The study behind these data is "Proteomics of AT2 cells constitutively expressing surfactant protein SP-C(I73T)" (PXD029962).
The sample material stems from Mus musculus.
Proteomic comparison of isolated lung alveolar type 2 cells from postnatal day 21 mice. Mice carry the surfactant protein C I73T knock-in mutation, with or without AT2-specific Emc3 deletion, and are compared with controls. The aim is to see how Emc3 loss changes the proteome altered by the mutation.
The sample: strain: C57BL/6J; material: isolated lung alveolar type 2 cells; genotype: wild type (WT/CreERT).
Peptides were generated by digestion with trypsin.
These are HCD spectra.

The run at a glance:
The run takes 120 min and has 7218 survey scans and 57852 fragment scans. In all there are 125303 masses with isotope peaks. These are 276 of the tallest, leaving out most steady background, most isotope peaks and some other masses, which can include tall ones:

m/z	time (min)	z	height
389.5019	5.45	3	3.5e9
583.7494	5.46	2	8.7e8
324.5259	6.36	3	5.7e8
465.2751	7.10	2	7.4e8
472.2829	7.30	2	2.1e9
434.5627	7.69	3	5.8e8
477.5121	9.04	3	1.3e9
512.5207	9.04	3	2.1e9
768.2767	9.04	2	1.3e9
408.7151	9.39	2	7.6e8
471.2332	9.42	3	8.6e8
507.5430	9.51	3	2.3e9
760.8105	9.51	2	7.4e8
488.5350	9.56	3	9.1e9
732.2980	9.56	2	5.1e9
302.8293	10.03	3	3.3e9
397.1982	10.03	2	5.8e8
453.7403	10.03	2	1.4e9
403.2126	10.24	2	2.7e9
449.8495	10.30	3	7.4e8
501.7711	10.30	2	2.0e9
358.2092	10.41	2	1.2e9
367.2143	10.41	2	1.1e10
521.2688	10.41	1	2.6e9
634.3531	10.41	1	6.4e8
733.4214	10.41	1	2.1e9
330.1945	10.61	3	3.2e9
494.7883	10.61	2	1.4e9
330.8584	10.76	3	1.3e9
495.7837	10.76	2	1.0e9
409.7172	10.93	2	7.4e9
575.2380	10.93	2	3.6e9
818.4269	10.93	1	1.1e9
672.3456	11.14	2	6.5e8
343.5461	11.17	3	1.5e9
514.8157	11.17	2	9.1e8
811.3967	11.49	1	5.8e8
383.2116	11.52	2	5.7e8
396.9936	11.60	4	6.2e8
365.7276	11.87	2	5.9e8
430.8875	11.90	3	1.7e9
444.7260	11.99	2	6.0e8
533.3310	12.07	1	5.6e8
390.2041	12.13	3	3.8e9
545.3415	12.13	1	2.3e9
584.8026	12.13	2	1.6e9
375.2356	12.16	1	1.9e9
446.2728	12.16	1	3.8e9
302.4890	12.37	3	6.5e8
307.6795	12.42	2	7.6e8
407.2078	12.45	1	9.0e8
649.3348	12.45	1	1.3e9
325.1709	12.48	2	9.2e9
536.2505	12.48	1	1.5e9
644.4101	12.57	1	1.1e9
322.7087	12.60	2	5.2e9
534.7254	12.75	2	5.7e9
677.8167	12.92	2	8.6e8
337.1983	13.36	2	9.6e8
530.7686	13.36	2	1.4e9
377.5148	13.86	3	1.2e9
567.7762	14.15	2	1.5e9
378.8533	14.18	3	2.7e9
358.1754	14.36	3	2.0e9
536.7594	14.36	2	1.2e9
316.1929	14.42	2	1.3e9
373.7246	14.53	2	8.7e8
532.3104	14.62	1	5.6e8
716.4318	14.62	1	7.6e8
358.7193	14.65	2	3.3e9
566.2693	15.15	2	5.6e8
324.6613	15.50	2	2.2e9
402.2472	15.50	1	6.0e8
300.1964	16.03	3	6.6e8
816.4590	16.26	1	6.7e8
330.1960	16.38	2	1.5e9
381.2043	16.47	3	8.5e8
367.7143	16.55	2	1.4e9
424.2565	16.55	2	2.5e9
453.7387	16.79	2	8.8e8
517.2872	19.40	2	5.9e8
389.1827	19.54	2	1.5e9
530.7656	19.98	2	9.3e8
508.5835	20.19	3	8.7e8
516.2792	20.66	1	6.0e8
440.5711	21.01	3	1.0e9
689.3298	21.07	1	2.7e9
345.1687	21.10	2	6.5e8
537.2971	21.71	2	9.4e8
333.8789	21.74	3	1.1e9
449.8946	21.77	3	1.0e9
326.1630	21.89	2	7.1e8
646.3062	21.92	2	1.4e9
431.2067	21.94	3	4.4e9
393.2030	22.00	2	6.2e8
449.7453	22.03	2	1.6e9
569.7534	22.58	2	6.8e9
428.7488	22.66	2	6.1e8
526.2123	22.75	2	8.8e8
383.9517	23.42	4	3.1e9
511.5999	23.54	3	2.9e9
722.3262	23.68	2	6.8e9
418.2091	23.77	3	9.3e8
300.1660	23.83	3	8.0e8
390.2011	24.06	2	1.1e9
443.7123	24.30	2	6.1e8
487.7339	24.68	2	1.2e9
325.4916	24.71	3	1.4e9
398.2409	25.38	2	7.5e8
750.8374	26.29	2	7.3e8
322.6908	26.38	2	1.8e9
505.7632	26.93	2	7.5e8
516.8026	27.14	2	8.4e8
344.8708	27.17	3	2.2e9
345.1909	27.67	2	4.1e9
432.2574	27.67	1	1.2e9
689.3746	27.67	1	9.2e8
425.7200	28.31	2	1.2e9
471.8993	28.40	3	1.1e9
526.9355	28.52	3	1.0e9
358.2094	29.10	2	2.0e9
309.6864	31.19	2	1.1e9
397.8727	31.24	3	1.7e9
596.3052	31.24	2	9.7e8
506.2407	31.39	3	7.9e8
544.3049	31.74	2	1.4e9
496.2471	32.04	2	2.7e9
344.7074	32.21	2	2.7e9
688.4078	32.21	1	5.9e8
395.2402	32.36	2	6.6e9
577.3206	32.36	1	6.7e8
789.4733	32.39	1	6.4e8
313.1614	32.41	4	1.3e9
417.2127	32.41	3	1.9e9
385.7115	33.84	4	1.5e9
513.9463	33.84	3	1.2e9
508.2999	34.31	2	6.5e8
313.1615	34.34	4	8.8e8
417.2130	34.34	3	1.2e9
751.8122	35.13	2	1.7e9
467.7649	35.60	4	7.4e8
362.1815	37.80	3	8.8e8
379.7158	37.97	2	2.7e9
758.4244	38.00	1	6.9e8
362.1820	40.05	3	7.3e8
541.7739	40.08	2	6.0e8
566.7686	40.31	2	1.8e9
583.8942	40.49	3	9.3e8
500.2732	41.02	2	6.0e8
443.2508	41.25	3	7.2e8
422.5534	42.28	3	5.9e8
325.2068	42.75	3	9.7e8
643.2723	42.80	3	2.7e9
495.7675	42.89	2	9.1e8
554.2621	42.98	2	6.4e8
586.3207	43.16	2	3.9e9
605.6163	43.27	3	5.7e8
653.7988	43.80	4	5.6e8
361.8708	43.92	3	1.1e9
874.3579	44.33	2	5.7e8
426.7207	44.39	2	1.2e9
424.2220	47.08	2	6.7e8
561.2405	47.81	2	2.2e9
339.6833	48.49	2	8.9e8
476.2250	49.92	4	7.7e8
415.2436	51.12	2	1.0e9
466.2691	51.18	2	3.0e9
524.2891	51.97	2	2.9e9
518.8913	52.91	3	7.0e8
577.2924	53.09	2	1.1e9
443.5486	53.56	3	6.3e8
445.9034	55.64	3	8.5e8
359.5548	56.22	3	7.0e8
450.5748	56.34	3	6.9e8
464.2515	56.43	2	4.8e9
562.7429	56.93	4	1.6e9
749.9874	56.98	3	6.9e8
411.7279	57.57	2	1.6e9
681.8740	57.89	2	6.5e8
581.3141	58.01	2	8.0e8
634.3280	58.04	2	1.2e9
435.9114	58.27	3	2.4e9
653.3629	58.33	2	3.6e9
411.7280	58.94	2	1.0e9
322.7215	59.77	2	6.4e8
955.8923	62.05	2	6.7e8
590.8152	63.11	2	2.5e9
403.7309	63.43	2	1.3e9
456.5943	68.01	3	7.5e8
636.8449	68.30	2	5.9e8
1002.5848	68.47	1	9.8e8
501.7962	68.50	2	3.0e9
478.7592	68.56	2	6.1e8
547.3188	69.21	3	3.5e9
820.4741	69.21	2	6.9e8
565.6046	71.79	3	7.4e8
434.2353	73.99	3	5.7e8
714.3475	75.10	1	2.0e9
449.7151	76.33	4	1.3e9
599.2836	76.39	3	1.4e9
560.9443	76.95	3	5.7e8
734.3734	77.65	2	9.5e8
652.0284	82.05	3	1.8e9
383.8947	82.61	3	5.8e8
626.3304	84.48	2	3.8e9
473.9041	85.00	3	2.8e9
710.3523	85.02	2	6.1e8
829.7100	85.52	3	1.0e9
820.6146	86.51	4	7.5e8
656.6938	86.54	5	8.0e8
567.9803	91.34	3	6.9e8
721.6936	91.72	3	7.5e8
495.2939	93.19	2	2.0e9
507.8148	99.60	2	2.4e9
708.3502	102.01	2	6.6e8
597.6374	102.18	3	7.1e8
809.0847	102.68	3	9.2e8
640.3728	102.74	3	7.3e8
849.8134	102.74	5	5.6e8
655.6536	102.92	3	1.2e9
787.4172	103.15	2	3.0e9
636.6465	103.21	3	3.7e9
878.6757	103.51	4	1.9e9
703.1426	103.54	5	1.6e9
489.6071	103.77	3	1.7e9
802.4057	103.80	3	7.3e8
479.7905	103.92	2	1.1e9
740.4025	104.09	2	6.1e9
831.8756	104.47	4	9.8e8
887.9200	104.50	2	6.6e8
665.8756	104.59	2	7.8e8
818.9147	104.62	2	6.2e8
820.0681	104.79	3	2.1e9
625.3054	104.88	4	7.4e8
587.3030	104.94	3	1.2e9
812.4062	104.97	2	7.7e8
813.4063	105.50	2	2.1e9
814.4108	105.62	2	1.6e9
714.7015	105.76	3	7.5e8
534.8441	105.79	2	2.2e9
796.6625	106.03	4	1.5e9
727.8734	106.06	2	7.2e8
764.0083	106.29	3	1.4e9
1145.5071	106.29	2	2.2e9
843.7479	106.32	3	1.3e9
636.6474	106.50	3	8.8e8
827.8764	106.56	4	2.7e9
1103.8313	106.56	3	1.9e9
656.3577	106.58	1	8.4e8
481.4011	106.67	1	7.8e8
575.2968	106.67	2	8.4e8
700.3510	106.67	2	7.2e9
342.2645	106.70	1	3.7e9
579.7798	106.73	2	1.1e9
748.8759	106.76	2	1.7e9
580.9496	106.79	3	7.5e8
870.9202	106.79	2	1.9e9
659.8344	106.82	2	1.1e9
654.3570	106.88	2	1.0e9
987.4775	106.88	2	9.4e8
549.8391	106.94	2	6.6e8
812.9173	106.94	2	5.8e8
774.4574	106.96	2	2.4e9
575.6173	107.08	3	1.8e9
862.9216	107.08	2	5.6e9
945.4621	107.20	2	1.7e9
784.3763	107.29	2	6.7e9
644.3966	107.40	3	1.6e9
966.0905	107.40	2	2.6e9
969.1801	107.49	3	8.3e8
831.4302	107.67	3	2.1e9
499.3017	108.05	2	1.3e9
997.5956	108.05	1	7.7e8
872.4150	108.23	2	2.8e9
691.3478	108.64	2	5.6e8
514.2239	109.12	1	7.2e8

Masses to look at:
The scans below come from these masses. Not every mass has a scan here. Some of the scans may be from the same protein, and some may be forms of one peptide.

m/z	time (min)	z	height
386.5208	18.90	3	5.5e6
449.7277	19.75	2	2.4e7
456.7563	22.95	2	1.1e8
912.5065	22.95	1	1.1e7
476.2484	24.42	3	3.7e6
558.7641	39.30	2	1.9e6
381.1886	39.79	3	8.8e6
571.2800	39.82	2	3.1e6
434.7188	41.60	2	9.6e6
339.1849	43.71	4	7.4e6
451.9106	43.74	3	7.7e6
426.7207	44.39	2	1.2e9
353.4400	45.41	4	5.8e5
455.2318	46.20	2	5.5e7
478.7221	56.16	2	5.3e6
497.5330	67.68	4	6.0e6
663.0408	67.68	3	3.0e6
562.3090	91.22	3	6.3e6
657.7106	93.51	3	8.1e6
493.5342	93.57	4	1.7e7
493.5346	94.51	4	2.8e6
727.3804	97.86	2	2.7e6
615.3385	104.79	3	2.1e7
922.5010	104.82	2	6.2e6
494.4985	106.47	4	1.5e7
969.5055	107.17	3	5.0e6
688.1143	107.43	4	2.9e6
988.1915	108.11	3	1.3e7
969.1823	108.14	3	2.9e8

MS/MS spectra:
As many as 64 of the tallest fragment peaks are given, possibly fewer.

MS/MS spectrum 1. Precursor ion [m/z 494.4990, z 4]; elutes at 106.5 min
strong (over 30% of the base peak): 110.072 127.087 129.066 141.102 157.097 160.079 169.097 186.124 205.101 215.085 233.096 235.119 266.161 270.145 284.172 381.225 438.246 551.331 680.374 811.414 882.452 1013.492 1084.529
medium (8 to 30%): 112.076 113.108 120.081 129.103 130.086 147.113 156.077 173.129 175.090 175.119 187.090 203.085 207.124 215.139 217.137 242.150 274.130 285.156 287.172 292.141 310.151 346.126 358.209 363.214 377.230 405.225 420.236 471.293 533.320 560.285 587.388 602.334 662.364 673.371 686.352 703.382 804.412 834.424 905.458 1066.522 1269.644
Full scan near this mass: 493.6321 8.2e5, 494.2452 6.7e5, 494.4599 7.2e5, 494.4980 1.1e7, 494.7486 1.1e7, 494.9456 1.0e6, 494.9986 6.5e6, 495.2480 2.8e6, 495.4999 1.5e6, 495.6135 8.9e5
What each peak is: 147.113 [y1], 284.172 [y2], 381.225 [y3], 438.246 [y4], 551.331 [y5], 680.374 [y6], 811.414 [y7], 882.452 [y8], 1013.492 [y9], 1084.529 [y10], 1269.644 [y11], 129.066 [b2], 129.103 [y1-H2O], 130.086 [y1-NH3], 266.161 [y2-H2O], 363.214 [y3-H2O], 420.236 [y4-H2O], 662.364 [y6-H2O], 1066.522 [y10-H2O], 292.141 [GPH internal], 358.209 [TK[Carbamidomethyl]A internal], 405.225 [LGPH internal], 471.293 [LTK[Carbamidomethyl]A internal], 110.072 [immonium H]
Possible sequences: {"GAMTMLTK[Carbamidomethyl]AMAMELGPHK": "low, 60%"}
Protein: Carbonyl reductase [NADPH] 2 (Cbr2, P08074), if the peptide is right

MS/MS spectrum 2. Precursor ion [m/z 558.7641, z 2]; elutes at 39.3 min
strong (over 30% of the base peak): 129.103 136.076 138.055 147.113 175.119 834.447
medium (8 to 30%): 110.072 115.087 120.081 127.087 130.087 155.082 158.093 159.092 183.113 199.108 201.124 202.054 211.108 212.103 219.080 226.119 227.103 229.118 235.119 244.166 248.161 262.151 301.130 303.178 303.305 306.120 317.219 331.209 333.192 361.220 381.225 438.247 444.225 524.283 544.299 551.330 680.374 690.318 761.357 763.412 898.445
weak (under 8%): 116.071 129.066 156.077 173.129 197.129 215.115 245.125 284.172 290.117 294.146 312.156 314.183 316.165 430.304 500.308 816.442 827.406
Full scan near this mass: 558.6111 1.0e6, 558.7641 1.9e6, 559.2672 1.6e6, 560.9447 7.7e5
What each peak is: 147.113 [y1], 284.172 [y2], 381.225 [y3], 438.247 [y4], 551.330 [y5], 680.374 [y6], 827.406 [y7], 898.445 [y8], 219.080 [b2], 290.117 [b3], 129.103 [y1-H2O], 130.087 [y1-NH3], 763.412 [y7-CH4SO], 834.447 [y8-CH4SO], 155.082 [b2-CH4SO], 226.119 [b3-CH4SO], 110.072 [immonium H]
Possible sequences: {"AM[Oxidation]AM[Oxidation]ELGPHK": "high, 99%"}
Protein: Carbonyl reductase [NADPH] 2 (Cbr2, P08074)

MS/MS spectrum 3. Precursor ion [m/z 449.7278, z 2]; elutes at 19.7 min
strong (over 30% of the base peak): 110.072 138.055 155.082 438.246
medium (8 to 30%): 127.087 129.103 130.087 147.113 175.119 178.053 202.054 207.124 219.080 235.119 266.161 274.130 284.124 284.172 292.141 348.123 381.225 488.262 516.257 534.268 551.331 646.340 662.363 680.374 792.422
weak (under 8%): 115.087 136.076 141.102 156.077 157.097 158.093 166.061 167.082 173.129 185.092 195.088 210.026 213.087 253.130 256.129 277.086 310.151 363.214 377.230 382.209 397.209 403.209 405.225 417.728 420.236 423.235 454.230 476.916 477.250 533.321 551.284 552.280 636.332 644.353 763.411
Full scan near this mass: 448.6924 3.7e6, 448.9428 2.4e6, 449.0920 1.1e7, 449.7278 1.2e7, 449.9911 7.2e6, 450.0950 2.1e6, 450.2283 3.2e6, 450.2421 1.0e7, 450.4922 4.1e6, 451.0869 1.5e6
Relative to scan 2, this peptide measures about 218.07 Da lighter. Shared peaks include that scan's b2, y1, y2, y3, y4, y5 and y6.
What each peak is: 147.113 [y1], 284.172 [y2], 381.225 [y3], 438.246 [y4], 551.331 [y5], 680.374 [y6], 219.080 [b2], 348.123 [b3], 129.103 [y1-H2O], 130.087 [y1-NH3], 266.161 [y2-H2O], 363.214 [y3-H2O], 420.236 [y4-H2O], 662.363 [y6-H2O], 763.411 [y7-CH4SO], 155.082 [b2-CH4SO], 284.124 [b3-CH4SO], 397.209 [b4-CH4SO], 454.230 [b5-CH4SO], 551.284 [b6-CH4SO], 417.728 [prec-CH4SO^2+], 292.141 [GPH internal], 405.225 [LGPH internal], 110.072 [immonium H]
Possible sequences: {"AM[Oxidation]ELGPHK": "high, 99%"}
Protein: Carbonyl reductase [NADPH] 2 (Cbr2, P08074)

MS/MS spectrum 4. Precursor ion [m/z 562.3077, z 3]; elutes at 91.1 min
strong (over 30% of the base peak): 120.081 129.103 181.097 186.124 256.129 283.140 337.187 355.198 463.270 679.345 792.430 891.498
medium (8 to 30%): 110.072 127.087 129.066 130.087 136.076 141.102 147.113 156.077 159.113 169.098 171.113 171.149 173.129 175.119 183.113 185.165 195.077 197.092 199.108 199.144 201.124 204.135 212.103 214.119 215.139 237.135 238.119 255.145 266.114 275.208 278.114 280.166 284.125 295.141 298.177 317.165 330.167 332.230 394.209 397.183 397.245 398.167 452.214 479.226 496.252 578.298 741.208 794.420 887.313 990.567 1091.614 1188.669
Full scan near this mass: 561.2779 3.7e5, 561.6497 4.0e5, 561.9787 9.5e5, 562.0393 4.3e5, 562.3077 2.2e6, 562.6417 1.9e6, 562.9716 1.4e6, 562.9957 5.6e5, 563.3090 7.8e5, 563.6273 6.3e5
What each peak is: 147.113 [y1], 275.208 [y2], 332.230 [y3], 463.270 [y4], 578.298 [y5], 679.345 [y6], 792.430 [y7], 891.498 [y8], 990.567 [y9], 1091.614 [y10], 1188.669 [y11], 214.119 [b2], 129.103 [y1-H2O], 130.087 [y1-NH3], 197.092 [b2-NH3], 283.140 [b3-H2O], 284.125 [b3-NH3], 479.226 [b5-H2O], 186.124 [a2], 280.166 [PTV-H2O internal], 298.177 [PTV internal], 317.165 [MGK internal], 330.167 [LTD internal], 397.245 [PTVV internal], 398.167 [NSVN[Ammonia-loss] internal]
Possible sequences: {"VNSVN[Ammonia-loss]PTVVLTDMGKK": "low, 50%", "VN[Ammonia-loss]SVNPTVVLTDMGKK": "very low, 20%"}
Protein: Carbonyl reductase [NADPH] 2 (Cbr2, P08074), if the peptide is right

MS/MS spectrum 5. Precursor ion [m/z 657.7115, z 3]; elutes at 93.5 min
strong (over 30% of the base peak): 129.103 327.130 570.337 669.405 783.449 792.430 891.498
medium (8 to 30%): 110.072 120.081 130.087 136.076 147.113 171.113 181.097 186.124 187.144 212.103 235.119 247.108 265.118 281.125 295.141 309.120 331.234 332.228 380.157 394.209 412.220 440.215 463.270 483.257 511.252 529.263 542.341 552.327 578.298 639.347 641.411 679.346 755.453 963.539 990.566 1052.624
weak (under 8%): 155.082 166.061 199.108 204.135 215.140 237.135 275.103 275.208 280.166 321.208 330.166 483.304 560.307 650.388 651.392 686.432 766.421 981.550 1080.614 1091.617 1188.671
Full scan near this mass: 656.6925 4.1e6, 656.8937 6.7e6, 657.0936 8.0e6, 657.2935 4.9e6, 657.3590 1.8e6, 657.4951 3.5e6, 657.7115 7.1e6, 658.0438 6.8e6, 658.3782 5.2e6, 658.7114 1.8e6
What each peak is: 147.113 [y1], 275.208 [y2], 332.228 [y3], 463.270 [y4], 578.298 [y5], 679.346 [y6], 792.430 [y7], 891.498 [y8], 990.566 [y9], 1091.617 [y10], 1188.671 [y11], 483.304 [b4], 570.337 [b5], 669.405 [b6], 783.449 [b7], 981.550 [b9], 1080.614 [b10], 129.103 [y1-H2O], 130.087 [y1-NH3], 552.327 [b5-H2O], 651.392 [b6-H2O], 766.421 [b7-NH3], 963.539 [b9-H2O], 542.341 [a5], 641.411 [a6], 755.453 [a7], 1052.624 [a10], 171.113 [PT-CO internal], 181.097 [PT-H2O internal], 186.124 [GK internal], 187.144 [LT-CO internal], 199.108 [PT internal], 212.103 [NP internal], 215.140 [LT internal], 330.166 [LTD internal], 412.220 [VNPT internal]
Possible sequences: {"IRVNSVNPTVVLTDMGKK": "high, 99%"}
Protein: Carbonyl reductase [NADPH] 2 (Cbr2, P08074)

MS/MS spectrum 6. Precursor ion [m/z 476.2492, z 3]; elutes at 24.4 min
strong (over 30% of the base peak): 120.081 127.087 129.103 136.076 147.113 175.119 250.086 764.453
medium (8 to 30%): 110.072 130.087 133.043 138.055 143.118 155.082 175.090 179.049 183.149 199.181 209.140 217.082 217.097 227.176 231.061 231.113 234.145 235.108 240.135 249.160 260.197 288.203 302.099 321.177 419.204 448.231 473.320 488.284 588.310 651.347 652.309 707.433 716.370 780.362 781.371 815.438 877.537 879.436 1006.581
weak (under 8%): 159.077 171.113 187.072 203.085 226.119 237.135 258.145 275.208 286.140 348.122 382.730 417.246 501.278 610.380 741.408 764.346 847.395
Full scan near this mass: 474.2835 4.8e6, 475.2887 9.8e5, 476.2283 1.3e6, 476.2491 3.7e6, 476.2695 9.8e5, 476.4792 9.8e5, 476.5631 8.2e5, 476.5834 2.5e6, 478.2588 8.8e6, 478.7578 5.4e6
What each peak is: 175.119 [y1], 288.203 [y2], 473.320 [y3], 610.380 [y4], 707.433 [y5], 764.453 [y6], 382.730 [y6^2+], 877.537 [y7], 1006.581 [y8], 203.085 [b2], 175.090 [a2], 110.072 [immonium H]
Possible sequences: {"AMAM[Oxidation]ELGPHK[Carbamidomethyl]IR": "medium, 70%"}
Protein: Carbonyl reductase [NADPH] 2 (Cbr2, P08074), if the peptide is right

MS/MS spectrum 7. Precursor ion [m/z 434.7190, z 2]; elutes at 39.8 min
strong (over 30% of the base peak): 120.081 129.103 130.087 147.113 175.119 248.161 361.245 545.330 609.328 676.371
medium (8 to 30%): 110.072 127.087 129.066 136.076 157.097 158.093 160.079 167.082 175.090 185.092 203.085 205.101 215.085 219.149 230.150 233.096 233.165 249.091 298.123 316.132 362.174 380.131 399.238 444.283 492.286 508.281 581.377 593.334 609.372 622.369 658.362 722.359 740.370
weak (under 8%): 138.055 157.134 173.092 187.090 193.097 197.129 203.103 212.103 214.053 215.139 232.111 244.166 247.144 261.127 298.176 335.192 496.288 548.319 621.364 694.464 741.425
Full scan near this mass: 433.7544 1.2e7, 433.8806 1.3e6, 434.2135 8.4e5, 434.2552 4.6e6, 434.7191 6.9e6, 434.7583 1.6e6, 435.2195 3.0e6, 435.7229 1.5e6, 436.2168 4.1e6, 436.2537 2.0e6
What each peak is: 147.113 [y1], 248.161 [y2], 361.245 [y3], 508.281 [y4], 609.328 [y5], 740.370 [y6], 129.066 [b2], 129.103 [y1-H2O], 130.087 [y1-NH3], 230.150 [y2-H2O], 444.283 [y4-CH4SO], 545.330 [y5-CH4SO], 676.371 [y6-CH4SO], 722.359 [y6-H2O], 362.174 [y6-NH3^2+], 232.111 [a3], 380.131 [MTM[Oxidation] internal]
Possible sequences: {"GAMTM[Oxidation]LTK": "low, 55%", "GAM[Oxidation]TMLTK": "low, 40%"}
Protein: Carbonyl reductase [NADPH] 2 (Cbr2, P08074)

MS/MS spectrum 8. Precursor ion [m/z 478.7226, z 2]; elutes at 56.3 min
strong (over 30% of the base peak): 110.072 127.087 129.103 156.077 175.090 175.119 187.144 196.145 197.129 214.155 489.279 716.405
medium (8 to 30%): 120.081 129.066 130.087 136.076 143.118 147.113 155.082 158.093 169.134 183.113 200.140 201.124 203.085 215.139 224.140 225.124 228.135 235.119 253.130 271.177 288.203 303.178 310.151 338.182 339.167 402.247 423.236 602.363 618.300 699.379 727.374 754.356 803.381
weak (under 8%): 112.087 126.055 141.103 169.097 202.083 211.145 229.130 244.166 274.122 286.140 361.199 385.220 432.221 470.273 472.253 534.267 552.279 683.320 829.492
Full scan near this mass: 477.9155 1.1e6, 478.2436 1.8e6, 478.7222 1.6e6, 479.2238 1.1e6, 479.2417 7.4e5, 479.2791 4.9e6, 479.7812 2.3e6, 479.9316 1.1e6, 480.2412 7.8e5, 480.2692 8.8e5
What each peak is: 156.077 [y1], 253.130 [y2], 310.151 [y3], 423.236 [y4], 552.279 [y5], 683.320 [y6], 754.356 [y7], 203.085 [b2], 274.122 [b3], 235.119 [y2-H2O], 534.267 [y5-H2O], 175.090 [a2], 110.072 [immonium H]
Possible sequences: {"AMAMELGPH": "high, 99%"}
Protein: Carbonyl reductase [NADPH] 2 (Cbr2, P08074)

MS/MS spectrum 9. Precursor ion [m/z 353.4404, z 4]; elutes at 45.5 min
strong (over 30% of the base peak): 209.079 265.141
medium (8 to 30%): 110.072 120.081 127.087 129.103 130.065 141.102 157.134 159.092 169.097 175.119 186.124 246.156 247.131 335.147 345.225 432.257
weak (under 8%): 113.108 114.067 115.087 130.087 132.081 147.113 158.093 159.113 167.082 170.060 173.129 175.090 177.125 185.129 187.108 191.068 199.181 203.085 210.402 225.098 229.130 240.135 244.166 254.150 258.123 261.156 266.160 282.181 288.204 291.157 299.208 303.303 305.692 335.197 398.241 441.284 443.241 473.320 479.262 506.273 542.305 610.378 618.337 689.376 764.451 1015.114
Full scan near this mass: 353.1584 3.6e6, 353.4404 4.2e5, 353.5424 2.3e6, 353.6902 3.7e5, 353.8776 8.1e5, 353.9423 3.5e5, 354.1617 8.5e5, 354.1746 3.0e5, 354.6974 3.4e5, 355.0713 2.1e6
What each peak is: 175.119 [y1], 288.204 [y2], 473.320 [y3], 610.378 [y4], 305.692 [y4^2+], 764.451 [y6], 203.085 [b2], 158.093 [y1-NH3], 175.090 [a2], 110.072 [immonium H]
Possible sequences: {"AMAMELGPHK[Carbamidomethyl]IR": "very low, 35%"}
Protein: Carbonyl reductase [NADPH] 2 (Cbr2, P08074), if the peptide is right

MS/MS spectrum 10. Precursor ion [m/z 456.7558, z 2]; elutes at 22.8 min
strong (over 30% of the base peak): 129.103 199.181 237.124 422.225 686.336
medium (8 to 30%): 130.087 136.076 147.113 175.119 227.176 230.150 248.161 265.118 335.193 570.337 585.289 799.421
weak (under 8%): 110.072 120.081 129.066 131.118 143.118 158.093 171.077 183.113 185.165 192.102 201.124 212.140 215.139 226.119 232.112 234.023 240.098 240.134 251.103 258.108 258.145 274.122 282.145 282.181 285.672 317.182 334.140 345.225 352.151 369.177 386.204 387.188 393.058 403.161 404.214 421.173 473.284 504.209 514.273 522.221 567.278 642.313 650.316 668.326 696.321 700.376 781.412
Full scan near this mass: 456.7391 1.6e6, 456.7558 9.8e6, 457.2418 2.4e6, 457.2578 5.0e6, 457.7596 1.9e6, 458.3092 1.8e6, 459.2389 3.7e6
What each peak is: 147.113 [y1], 248.161 [y2], 335.193 [y3], 422.225 [y4], 585.289 [y5], 686.336 [y6], 799.421 [y7], 227.176 [b2], 129.103 [y1-H2O], 130.087 [y1-NH3], 230.150 [y2-H2O], 317.182 [y3-H2O], 404.214 [y4-H2O], 567.278 [y5-H2O], 668.326 [y6-H2O], 781.412 [y7-H2O], 199.181 [a2], 215.139 [IT internal], 237.124 [TY-CO internal], 251.103 [YS internal], 265.118 [TY internal], 334.140 [TYS-H2O internal], 352.151 [TYS internal], 136.076 [immonium Y]
Possible sequences: {"LITYSSTK": "high, 99%"}
Protein: Carbonyl reductase [NADPH] 2 (Cbr2, P08074)

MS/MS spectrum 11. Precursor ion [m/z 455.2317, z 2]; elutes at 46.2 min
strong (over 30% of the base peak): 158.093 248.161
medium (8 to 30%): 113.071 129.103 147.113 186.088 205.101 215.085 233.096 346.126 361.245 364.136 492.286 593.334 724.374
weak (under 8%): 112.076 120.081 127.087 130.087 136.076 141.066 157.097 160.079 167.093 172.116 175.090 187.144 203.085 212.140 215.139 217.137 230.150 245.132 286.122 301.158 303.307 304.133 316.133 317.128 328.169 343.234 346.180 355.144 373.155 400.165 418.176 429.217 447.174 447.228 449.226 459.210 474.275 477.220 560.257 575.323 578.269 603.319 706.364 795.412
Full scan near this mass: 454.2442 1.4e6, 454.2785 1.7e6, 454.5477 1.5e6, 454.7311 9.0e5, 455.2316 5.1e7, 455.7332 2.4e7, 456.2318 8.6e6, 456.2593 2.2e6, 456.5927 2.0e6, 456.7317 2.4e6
What each peak is: 147.113 [y1], 248.161 [y2], 361.245 [y3], 492.286 [y4], 593.334 [y5], 724.374 [y6], 795.412 [y7], 186.088 [b2], 317.128 [b3], 418.176 [b4], 129.103 [y1-H2O], 130.087 [y1-NH3], 230.150 [y2-H2O], 343.234 [y3-H2O], 474.275 [y4-H2O], 575.323 [y5-H2O], 706.364 [y6-H2O], 400.165 [b4-H2O], 158.093 [a2], 175.090 [AM-CO internal], 187.144 [LT-CO internal], 203.085 [AM internal], 205.101 [MT-CO internal], 215.085 [MT-H2O internal], 215.139 [LT internal], 217.137 [ML-CO internal], 233.096 [MT internal], 245.132 [ML internal], 286.122 [AMT-H2O internal], 304.133 [AMT internal], 328.169 [TML-H2O internal], 346.126 [MTM-H2O internal], 346.180 [TML internal], 364.136 [MTM internal], 447.228 [TMLT internal], 477.220 [MTML internal]
Possible sequences: {"[Carbamidomethyl]-GAMTMLTK": "fairly high, 90%"}
Protein: Carbonyl reductase [NADPH] 2 (Cbr2, P08074)

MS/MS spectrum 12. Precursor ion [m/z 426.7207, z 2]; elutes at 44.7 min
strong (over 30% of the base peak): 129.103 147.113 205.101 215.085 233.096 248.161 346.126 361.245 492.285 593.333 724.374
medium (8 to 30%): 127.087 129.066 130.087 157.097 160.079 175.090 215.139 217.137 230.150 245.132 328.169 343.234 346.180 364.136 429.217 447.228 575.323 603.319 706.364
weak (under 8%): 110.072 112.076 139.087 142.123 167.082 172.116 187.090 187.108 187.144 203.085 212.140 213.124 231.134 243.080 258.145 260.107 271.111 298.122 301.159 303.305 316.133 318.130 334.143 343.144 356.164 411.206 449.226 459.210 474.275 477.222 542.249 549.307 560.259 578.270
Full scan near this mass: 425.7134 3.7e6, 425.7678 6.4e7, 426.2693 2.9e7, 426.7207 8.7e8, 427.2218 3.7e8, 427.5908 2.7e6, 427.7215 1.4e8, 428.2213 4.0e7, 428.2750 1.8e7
Compared with scan 11, this peptide measures about 57.02 Da lighter. The peaks in common include scan 11's y1, y2, y3, y4, y5 and y6. Moved by the same mass: that scan's b2 to 129.066, b3 to 260.107.
What each peak is: 147.113 [y1], 248.161 [y2], 361.245 [y3], 492.285 [y4], 593.333 [y5], 724.374 [y6], 129.066 [b2], 260.107 [b3], 129.103 [y1-H2O], 130.087 [y1-NH3], 230.150 [y2-H2O], 231.134 [y2-NH3], 343.234 [y3-H2O], 474.275 [y4-H2O], 575.323 [y5-H2O], 706.364 [y6-H2O], 343.144 [b4-H2O], 175.090 [AM-CO internal], 187.144 [LT-CO internal], 203.085 [AM internal], 205.101 [MT-CO internal], 215.085 [MT-H2O internal], 215.139 [LT internal], 217.137 [ML-CO internal], 233.096 [MT internal], 245.132 [ML internal], 328.169 [TML-H2O internal], 346.126 [MTM-H2O internal], 346.180 [TML internal], 364.136 [MTM internal], 447.228 [TMLT internal], 477.222 [MTML internal]
Possible sequences: {"GAMTMLTK": "high, 99%"}
Protein: Carbonyl reductase [NADPH] 2 (Cbr2, P08074)

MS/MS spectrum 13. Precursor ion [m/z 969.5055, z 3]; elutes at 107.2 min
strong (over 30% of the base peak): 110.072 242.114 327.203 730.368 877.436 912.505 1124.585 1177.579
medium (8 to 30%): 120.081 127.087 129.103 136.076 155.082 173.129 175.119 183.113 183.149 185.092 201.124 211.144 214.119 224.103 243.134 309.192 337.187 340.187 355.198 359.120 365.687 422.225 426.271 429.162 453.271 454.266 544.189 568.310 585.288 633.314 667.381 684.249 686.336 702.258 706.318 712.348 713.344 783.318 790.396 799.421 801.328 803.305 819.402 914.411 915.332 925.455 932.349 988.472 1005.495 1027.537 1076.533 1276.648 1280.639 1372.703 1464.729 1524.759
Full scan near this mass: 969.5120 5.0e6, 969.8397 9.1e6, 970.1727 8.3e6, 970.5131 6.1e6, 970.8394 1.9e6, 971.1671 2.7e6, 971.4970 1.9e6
Against scan 10, the neutral mass is about 1994.00 Da heavier. The peaks in common include scan 10's y4, y5, y6 and y7.
What each peak is: 422.225 [y4], 585.288 [y5], 686.336 [y6], 799.421 [y7], 912.505 [y8], 1027.537 [y9], 1124.585 [y10], 1372.703 [y12], 129.103 [a2], 224.103 [PGS-H2O internal], 242.114 [PGS internal], 327.203 [IVN internal], 355.198 [PGSI internal], 426.271 [IVNV internal], 454.266 [PGSIV internal], 568.310 [PGSIVN internal], 110.072 [immonium H], 120.081 [immonium F], 136.076 [immonium Y]
Possible sequences: {"GVPGSIVNVSSMVAHVTFPN[Deamidated]LITYSSTK": "fairly high, 90%"}
Protein: Carbonyl reductase [NADPH] 2 (Cbr2, P08074)

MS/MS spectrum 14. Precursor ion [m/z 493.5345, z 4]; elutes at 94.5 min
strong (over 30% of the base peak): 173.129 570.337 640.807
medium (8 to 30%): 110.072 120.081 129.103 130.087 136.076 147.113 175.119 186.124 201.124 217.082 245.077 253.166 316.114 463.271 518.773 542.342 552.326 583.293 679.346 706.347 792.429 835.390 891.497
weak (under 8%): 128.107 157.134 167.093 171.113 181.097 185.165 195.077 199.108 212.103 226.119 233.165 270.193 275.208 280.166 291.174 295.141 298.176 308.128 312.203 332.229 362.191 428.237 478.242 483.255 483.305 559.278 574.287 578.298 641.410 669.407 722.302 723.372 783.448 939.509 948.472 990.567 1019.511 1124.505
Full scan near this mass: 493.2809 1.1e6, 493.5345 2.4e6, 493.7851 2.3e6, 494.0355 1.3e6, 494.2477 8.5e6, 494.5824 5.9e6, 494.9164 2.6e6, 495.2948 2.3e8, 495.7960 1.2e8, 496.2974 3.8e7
Same neutral mass as scan 5, at another charge. Recurring here: scan 5's y2, y3, y4, y5, y6, y7, y8 and y9.
What each peak is: 147.113 [y1], 275.208 [y2], 332.229 [y3], 463.271 [y4], 578.298 [y5], 679.346 [y6], 792.429 [y7], 891.497 [y8], 990.567 [y9], 270.193 [b2], 483.305 [b4], 570.337 [b5], 669.407 [b6], 783.448 [b7], 129.103 [y1-H2O], 130.087 [y1-NH3], 253.166 [b2-NH3], 552.326 [b5-H2O], 542.342 [a5], 641.410 [a6], 280.166 [PTV-H2O internal], 298.176 [PTV internal]
Possible sequences: {"IRVNSVNPTVVLTDMGKK": "high, 99%"}
Protein: Carbonyl reductase [NADPH] 2 (Cbr2, P08074)

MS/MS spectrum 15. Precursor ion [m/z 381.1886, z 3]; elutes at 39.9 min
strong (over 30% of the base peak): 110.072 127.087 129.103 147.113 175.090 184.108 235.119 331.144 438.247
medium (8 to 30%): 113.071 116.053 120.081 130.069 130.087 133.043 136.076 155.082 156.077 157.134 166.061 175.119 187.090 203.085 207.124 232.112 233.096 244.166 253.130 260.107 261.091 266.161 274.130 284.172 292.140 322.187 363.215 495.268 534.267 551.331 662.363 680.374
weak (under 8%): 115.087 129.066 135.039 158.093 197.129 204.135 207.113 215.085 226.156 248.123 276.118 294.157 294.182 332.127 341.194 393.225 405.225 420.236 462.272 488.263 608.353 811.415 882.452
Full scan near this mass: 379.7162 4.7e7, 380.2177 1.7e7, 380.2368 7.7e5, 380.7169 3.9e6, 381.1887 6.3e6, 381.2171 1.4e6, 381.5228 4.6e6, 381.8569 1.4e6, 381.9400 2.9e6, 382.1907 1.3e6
Compared with scan 2, this peptide measures about 25.03 Da heavier. Shared peaks include that scan's y1, y2, y4, y5 and y6.
What each peak is: 147.113 [y1], 284.172 [y2], 438.247 [y4], 551.331 [y5], 680.374 [y6], 811.415 [y7], 882.452 [y8], 129.066 [b1], 260.107 [b2], 331.144 [b3], 129.103 [y1-H2O], 130.087 [y1-NH3], 266.161 [y2-H2O], 363.215 [y3-H2O], 420.236 [y4-H2O], 662.363 [y6-H2O], 232.112 [a2], 292.140 [GPH internal], 332.127 [AME internal], 405.225 [LGPH internal], 110.072 [immonium H]
Possible sequences: {"[Carbamidomethyl]-AMAMELGPHK": "fairly high, 85%"}
Protein: Carbonyl reductase [NADPH] 2 (Cbr2, P08074)

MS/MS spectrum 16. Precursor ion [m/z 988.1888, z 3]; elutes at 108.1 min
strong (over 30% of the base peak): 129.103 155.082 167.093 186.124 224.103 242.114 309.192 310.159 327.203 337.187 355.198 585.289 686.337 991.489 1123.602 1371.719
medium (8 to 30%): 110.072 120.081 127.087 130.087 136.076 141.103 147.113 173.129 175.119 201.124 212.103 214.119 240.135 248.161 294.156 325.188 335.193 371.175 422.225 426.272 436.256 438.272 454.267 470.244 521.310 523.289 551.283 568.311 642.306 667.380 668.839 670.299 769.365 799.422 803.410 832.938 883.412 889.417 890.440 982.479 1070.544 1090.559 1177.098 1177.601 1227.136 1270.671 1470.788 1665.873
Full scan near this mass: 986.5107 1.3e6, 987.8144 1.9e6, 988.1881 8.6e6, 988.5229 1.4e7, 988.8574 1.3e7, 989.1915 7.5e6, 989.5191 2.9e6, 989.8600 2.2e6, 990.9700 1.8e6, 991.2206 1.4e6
Relative to scan 13, the neutral mass is about 56.05 Da heavier. Recurring here: that scan's y4, y5, y6 and y7.
What each peak is: 147.113 [y1], 248.161 [y2], 335.193 [y3], 422.225 [y4], 585.289 [y5], 686.337 [y6], 799.422 [y7], 1123.602 [y10], 1270.671 [y11], 1371.719 [y12], 1470.788 [y13], 214.119 [b2], 568.311 [b6], 667.380 [b7], 129.103 [y1-H2O], 130.087 [y1-NH3], 186.124 [a2], 224.103 [PGS-H2O internal], 242.114 [PGS internal], 325.188 [PNL internal], 327.203 [IVN internal], 355.198 [PGSI internal], 426.272 [IVNV internal], 438.272 [PNLI internal], 454.267 [PGSIV internal], 110.072 [immonium H], 120.081 [immonium F], 136.076 [immonium Y]
Possible sequences: {"[Carbamidomethyl]-GVPGSIVNVSSMVAHVTFPNLITYSSTK": "medium, 70%"}
Protein: Carbonyl reductase [NADPH] 2 (Cbr2, P08074), if the peptide is right

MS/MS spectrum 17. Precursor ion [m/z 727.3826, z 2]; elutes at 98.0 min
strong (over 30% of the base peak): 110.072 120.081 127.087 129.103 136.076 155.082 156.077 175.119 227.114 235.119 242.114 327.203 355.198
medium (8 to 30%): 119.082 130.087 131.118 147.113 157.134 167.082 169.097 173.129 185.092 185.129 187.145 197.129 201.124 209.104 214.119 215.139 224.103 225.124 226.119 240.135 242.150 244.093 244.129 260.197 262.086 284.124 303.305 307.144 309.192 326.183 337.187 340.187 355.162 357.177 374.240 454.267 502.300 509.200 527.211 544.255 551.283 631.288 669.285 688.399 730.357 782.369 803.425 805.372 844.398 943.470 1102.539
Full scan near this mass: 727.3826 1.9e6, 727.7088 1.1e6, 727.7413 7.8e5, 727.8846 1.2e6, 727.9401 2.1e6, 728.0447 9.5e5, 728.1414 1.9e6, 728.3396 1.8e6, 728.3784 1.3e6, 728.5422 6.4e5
What each peak is: 156.077 [y1], 227.114 [y2], 326.183 [y3], 544.255 [y5], 631.288 [y6], 730.357 [y7], 844.398 [y8], 943.470 [y9], 209.104 [y2-H2O], 129.103 [a2], 224.103 [PGS-H2O internal], 242.114 [PGS internal], 327.203 [IVN internal], 355.198 [PGSI internal], 454.267 [PGSIV internal], 110.072 [immonium H]
Possible sequences: {"GVPGSIVNVSSMVAH": "high, 99%"}
Protein: Carbonyl reductase [NADPH] 2 (Cbr2, P08074)

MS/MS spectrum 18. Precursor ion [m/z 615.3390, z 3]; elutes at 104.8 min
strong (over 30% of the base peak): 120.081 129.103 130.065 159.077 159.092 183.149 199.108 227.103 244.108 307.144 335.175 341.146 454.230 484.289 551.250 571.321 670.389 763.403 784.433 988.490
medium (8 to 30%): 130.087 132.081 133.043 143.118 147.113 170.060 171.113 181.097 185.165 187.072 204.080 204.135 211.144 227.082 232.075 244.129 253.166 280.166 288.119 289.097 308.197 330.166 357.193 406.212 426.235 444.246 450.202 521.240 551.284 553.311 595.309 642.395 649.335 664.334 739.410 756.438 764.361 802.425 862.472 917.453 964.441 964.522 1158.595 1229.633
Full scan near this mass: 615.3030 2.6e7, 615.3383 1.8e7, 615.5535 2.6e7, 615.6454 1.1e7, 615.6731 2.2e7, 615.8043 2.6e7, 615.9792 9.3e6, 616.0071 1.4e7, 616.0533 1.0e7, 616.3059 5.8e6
What each peak is: 147.113 [y1], 204.135 [y2], 335.175 [y3], 450.202 [y4], 551.250 [y5], 664.334 [y6], 763.403 [y7], 862.472 [y8], 484.289 [b4], 571.321 [b5], 670.389 [b6], 784.433 [b7], 129.103 [y1-H2O], 130.087 [y1-NH3], 253.166 [b2-NH3], 553.311 [b5-H2O], 964.522 [b9-H2O], 642.395 [a6], 756.438 [a7], 330.166 [LTD internal]
Possible sequences: {"IRVN[Deamidated]SVNPTVVLTDMGK": "high, 98%"}
Protein: Carbonyl reductase [NADPH] 2 (Cbr2, P08074)

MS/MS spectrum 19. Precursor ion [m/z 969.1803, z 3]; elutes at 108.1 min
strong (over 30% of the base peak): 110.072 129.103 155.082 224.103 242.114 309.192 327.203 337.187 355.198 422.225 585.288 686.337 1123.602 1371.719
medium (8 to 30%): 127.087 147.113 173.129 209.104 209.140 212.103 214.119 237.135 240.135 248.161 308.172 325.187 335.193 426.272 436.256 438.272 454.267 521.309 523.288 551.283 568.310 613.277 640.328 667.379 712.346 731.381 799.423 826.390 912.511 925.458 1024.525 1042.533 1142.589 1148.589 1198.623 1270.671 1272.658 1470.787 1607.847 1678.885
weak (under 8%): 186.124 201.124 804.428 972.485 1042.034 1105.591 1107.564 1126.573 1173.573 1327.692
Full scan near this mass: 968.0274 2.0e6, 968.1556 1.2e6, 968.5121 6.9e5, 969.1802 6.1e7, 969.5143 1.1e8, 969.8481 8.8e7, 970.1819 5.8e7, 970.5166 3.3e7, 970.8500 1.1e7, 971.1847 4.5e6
Compared with scan 13, the neutral mass is about 0.98 Da lighter. The peaks in common include that scan's y4, y5, y6, y7 and y8. Shifted by that mass: that scan's y10 to 1123.602, y12 to 1371.719.
What each peak is: 147.113 [y1], 248.161 [y2], 335.193 [y3], 422.225 [y4], 585.288 [y5], 686.337 [y6], 799.423 [y7], 912.511 [y8], 1123.602 [y10], 1270.671 [y11], 1371.719 [y12], 1470.787 [y13], 1607.847 [y14], 804.428 [y14^2+], 1678.885 [y15], 1042.034 [y19^2+], 1148.589 [y21^2+], 1105.591 [y10-H2O], 129.103 [a2], 224.103 [PGS-H2O internal], 242.114 [PGS internal], 308.172 [VAH internal], 325.187 [PNL internal], 327.203 [IVN internal], 355.198 [PGSI internal], 426.272 [IVNV internal], 438.272 [PNLI internal], 454.267 [PGSIV internal], 568.310 [PGSIVN internal], 110.072 [immonium H], 1042.533 [y19^2+ M+1]
Possible sequences: {"GVPGSIVNVSSMVAHVTFPNLITYSSTK": "high, 98%"}
Protein: Carbonyl reductase [NADPH] 2 (Cbr2, P08074)

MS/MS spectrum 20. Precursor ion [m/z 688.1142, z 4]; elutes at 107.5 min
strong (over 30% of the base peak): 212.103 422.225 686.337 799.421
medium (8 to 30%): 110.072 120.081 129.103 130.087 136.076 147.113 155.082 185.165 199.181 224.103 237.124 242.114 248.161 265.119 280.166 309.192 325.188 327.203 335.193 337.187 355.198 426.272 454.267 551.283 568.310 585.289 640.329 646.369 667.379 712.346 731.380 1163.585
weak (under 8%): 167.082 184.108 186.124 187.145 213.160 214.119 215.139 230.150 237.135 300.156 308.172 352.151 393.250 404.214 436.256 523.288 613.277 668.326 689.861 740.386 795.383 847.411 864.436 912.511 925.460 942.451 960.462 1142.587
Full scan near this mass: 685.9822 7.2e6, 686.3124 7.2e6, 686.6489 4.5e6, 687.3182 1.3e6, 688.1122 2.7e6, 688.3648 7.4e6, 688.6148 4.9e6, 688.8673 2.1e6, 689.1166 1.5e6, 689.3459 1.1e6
Compared with scan 19, this peptide measures about 156.09 Da lighter. Shared peaks include that scan's y1, y2, y3, y4, y5, y6, y7 and y8.
What each peak is: 147.113 [y1], 248.161 [y2], 335.193 [y3], 422.225 [y4], 585.289 [y5], 686.337 [y6], 799.421 [y7], 912.511 [y8], 155.082 [b2], 242.114 [b3], 355.198 [b4], 454.267 [b5], 568.310 [b6], 667.379 [b7], 1142.587 [b12], 640.329 [b13^2+], 689.861 [b14^2+], 740.386 [b15^2+], 129.103 [y1-H2O], 130.087 [y1-NH3], 230.150 [y2-H2O], 404.214 [y4-H2O], 668.326 [y6-H2O], 224.103 [b3-H2O], 337.187 [b4-H2O], 436.256 [b5-H2O], 551.283 [b6-NH3], 731.380 [b15-H2O^2+], 214.119 [a3], 327.203 [a4], 426.272 [a5], 184.108 [PN-CO internal], 185.165 [IV-CO internal], 187.145 [IT-CO internal], 212.103 [PN internal], 213.160 [IV internal], 215.139 [IT internal], 237.124 [TY-CO internal], 237.135 [HV internal], 265.119 [TY internal], 308.172 [VAH internal], 325.188 [PNL internal], 352.151 [TYS internal], 110.072 [immonium H], 120.081 [immonium F], 136.076 [immonium Y]
Possible sequences: {"PGSIVNVSSMVAHVTFPNLITYSSTK": "high, 99%"}
Protein: Carbonyl reductase [NADPH] 2 (Cbr2, P08074)

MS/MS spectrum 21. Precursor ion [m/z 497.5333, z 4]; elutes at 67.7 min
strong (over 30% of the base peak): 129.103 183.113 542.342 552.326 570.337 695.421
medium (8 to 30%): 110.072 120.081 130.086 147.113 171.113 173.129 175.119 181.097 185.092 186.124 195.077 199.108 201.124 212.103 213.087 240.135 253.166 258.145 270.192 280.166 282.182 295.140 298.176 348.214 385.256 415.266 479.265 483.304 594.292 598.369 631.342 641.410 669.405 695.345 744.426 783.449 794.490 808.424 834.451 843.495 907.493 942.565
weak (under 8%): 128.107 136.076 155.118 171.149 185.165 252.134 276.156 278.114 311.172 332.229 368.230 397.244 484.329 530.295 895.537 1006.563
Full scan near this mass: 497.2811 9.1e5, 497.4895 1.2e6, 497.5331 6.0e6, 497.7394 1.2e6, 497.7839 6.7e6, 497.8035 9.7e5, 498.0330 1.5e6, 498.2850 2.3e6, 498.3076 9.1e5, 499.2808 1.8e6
Against scan 5, the neutral mass is about 15.99 Da heavier. Shared peaks include scan 5's b4, b5, b6, b7, y1 and y3. Moved by the same mass: scan 5's y4 to 479.265, y5 to 594.292, y6 to 695.345, y7 to 808.424, y8 to 907.493.
What each peak is: 147.113 [y1], 332.229 [y3], 479.265 [y4], 240.135 [y4^2+], 594.292 [y5], 695.345 [y6], 808.424 [y7], 907.493 [y8], 1006.563 [y9], 270.192 [b2], 483.304 [b4], 570.337 [b5], 669.405 [b6], 783.449 [b7], 129.103 [y1-H2O], 130.086 [y1-NH3], 415.266 [y4-CH4SO], 530.295 [y5-CH4SO], 631.342 [y6-CH4SO], 744.426 [y7-CH4SO], 843.495 [y8-CH4SO], 942.565 [y9-CH4SO], 253.166 [b2-NH3], 552.326 [b5-H2O], 542.342 [a5], 641.410 [a6], 280.166 [PTV-H2O internal], 298.176 [PTV internal], 311.172 [VNP internal]
Possible sequences: {"IRVNSVNPTVVLTDM[Oxidation]GKK": "high, 99%"}
Protein: Carbonyl reductase [NADPH] 2 (Cbr2, P08074)
Probably mixed in: VTVPNVPIR, 2+, precursor 497.81. Ions: 175.119 [y1], 201.124 [b2], 385.256 [y3], 397.244 [b4], 598.369 [y5], 695.421 [y6], 794.490 [y7], 895.537 [y8]

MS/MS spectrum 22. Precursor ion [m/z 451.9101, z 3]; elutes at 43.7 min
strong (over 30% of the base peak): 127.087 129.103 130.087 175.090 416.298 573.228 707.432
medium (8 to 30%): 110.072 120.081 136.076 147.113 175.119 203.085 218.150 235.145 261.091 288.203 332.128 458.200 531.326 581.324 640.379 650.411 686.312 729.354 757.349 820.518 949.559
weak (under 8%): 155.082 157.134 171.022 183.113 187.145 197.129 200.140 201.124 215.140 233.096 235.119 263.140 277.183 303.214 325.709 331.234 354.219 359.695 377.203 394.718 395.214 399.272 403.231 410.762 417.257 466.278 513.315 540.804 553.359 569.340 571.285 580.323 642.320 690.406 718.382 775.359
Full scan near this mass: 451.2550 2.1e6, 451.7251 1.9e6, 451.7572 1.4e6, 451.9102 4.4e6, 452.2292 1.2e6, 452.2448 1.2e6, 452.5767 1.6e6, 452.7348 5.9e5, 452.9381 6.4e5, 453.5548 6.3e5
Compared with scan 8, the neutral mass is about 397.28 Da heavier. Shared peaks include that scan's b2. Moved by the same mass: that scan's y1 to 553.359 (y4 here), y2 to 650.411 (y5 here), y3 to 707.432 (y6 here), y4 to 820.518 (y7 here), y5 to 949.559 (y8 here).
What each peak is: 175.119 [y1], 288.203 [y2], 416.298 [y3], 553.359 [y4], 277.183 [y4^2+], 650.411 [y5], 325.709 [y5^2+], 707.432 [y6], 354.219 [y6^2+], 820.518 [y7], 410.762 [y7^2+], 949.559 [y8], 540.804 [y9^2+], 203.085 [b2], 399.272 [y3-NH3], 200.140 [y3-NH3^2+], 690.406 [y6-NH3], 466.278 [y8-H2O^2+], 175.090 [a2], 332.128 [AME internal], 110.072 [immonium H]
Possible sequences: {"AMAMELGPHKIR": "high, 99%"}
Protein: Carbonyl reductase [NADPH] 2 (Cbr2, P08074)

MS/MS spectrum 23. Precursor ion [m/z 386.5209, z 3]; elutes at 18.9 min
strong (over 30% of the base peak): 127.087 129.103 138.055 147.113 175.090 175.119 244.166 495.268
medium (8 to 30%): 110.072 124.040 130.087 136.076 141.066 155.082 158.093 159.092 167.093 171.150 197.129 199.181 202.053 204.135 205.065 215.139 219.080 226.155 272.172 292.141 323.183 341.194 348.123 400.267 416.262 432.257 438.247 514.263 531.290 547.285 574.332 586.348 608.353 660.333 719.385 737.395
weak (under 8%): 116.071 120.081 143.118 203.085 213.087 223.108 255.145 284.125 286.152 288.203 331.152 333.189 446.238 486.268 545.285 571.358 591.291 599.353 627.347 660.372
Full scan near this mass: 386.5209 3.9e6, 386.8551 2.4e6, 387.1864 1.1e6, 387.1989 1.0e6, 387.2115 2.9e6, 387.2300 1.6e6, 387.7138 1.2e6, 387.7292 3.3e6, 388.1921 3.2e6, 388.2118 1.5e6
What each peak is: 147.113 [y1], 341.194 [y2], 438.247 [y3], 495.268 [y4], 608.353 [y5], 737.395 [y6], 219.080 [b2], 129.103 [y1-H2O], 130.087 [y1-NH3], 323.183 [y2-H2O], 719.385 [y6-H2O], 155.082 [b2-CH4SO], 110.072 [immonium H]
Possible sequences: {"AM[Oxidation]AMELGPH[Carbamidomethyl]K": "low, 55%", "AMAM[Oxidation]ELGPH[Carbamidomethyl]K": "very low, 15%"}
Protein: Carbonyl reductase [NADPH] 2 (Cbr2, P08074), if the peptide is right

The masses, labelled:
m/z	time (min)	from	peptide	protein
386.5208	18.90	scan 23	AM[Oxidation]AMELGPH[Carbamidomethyl]K (uncertain)	Cbr2, if the peptide is right
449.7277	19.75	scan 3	AM[Oxidation]ELGPHK	Cbr2
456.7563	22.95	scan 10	LITYSSTK	Cbr2
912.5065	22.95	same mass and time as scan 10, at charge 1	LITYSSTK	Cbr2
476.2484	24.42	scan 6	AMAM[Oxidation]ELGPHK[Carbamidomethyl]IR (uncertain)	Cbr2, if the peptide is right
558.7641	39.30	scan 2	AM[Oxidation]AM[Oxidation]ELGPHK	Cbr2
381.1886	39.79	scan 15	[Carbamidomethyl]-AMAMELGPHK	Cbr2
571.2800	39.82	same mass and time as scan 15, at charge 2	[Carbamidomethyl]-AMAMELGPHK	Cbr2
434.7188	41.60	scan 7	GAMTM[Oxidation]LTK (site uncertain)	Cbr2
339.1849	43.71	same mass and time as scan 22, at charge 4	AMAMELGPHKIR	Cbr2
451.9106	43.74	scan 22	AMAMELGPHKIR	Cbr2
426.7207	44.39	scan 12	GAMTMLTK	Cbr2
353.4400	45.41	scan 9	AMAMELGPHK[Carbamidomethyl]IR (only a guess)	Cbr2, if the peptide is right
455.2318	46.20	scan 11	[Carbamidomethyl]-GAMTMLTK	Cbr2
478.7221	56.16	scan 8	AMAMELGPH	Cbr2
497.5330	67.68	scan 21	IRVNSVNPTVVLTDM[Oxidation]GKK	Cbr2
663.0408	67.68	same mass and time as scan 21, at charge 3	IRVNSVNPTVVLTDM[Oxidation]GKK	Cbr2
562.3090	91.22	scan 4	VNSVN[Ammonia-loss]PTVVLTDMGKK (uncertain)	Cbr2, if the peptide is right
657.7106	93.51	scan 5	IRVNSVNPTVVLTDMGKK	Cbr2
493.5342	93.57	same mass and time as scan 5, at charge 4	IRVNSVNPTVVLTDMGKK	Cbr2
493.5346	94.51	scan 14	IRVNSVNPTVVLTDMGKK	Cbr2
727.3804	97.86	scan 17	GVPGSIVNVSSMVAH	Cbr2
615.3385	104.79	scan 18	IRVN[Deamidated]SVNPTVVLTDMGK	Cbr2
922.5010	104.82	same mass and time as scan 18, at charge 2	IRVN[Deamidated]SVNPTVVLTDMGK	Cbr2
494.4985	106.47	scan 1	GAMTMLTK[Carbamidomethyl]AMAMELGPHK (uncertain)	Cbr2, if the peptide is right
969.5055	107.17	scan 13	GVPGSIVNVSSMVAHVTFPN[Deamidated]LITYSSTK	Cbr2
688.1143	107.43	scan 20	PGSIVNVSSMVAHVTFPNLITYSSTK	Cbr2
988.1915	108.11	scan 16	[Carbamidomethyl]-GVPGSIVNVSSMVAHVTFPNLITYSSTK (uncertain)	Cbr2, if the peptide is right
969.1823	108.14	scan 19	GVPGSIVNVSSMVAHVTFPNLITYSSTK	Cbr2

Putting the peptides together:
- Scans 2, 3, 5, 7, 8, 10, 11, 12, 13, 14, 15, 17, 18, 19, 20, 21 and 22: 11 peptides of Carbonyl reductase [NADPH] 2 (Cbr2, P08074). These scans cover residues 126-189 of its 244 residues. Scans 1, 4, 6, 9, 16 and 23 may belong here too.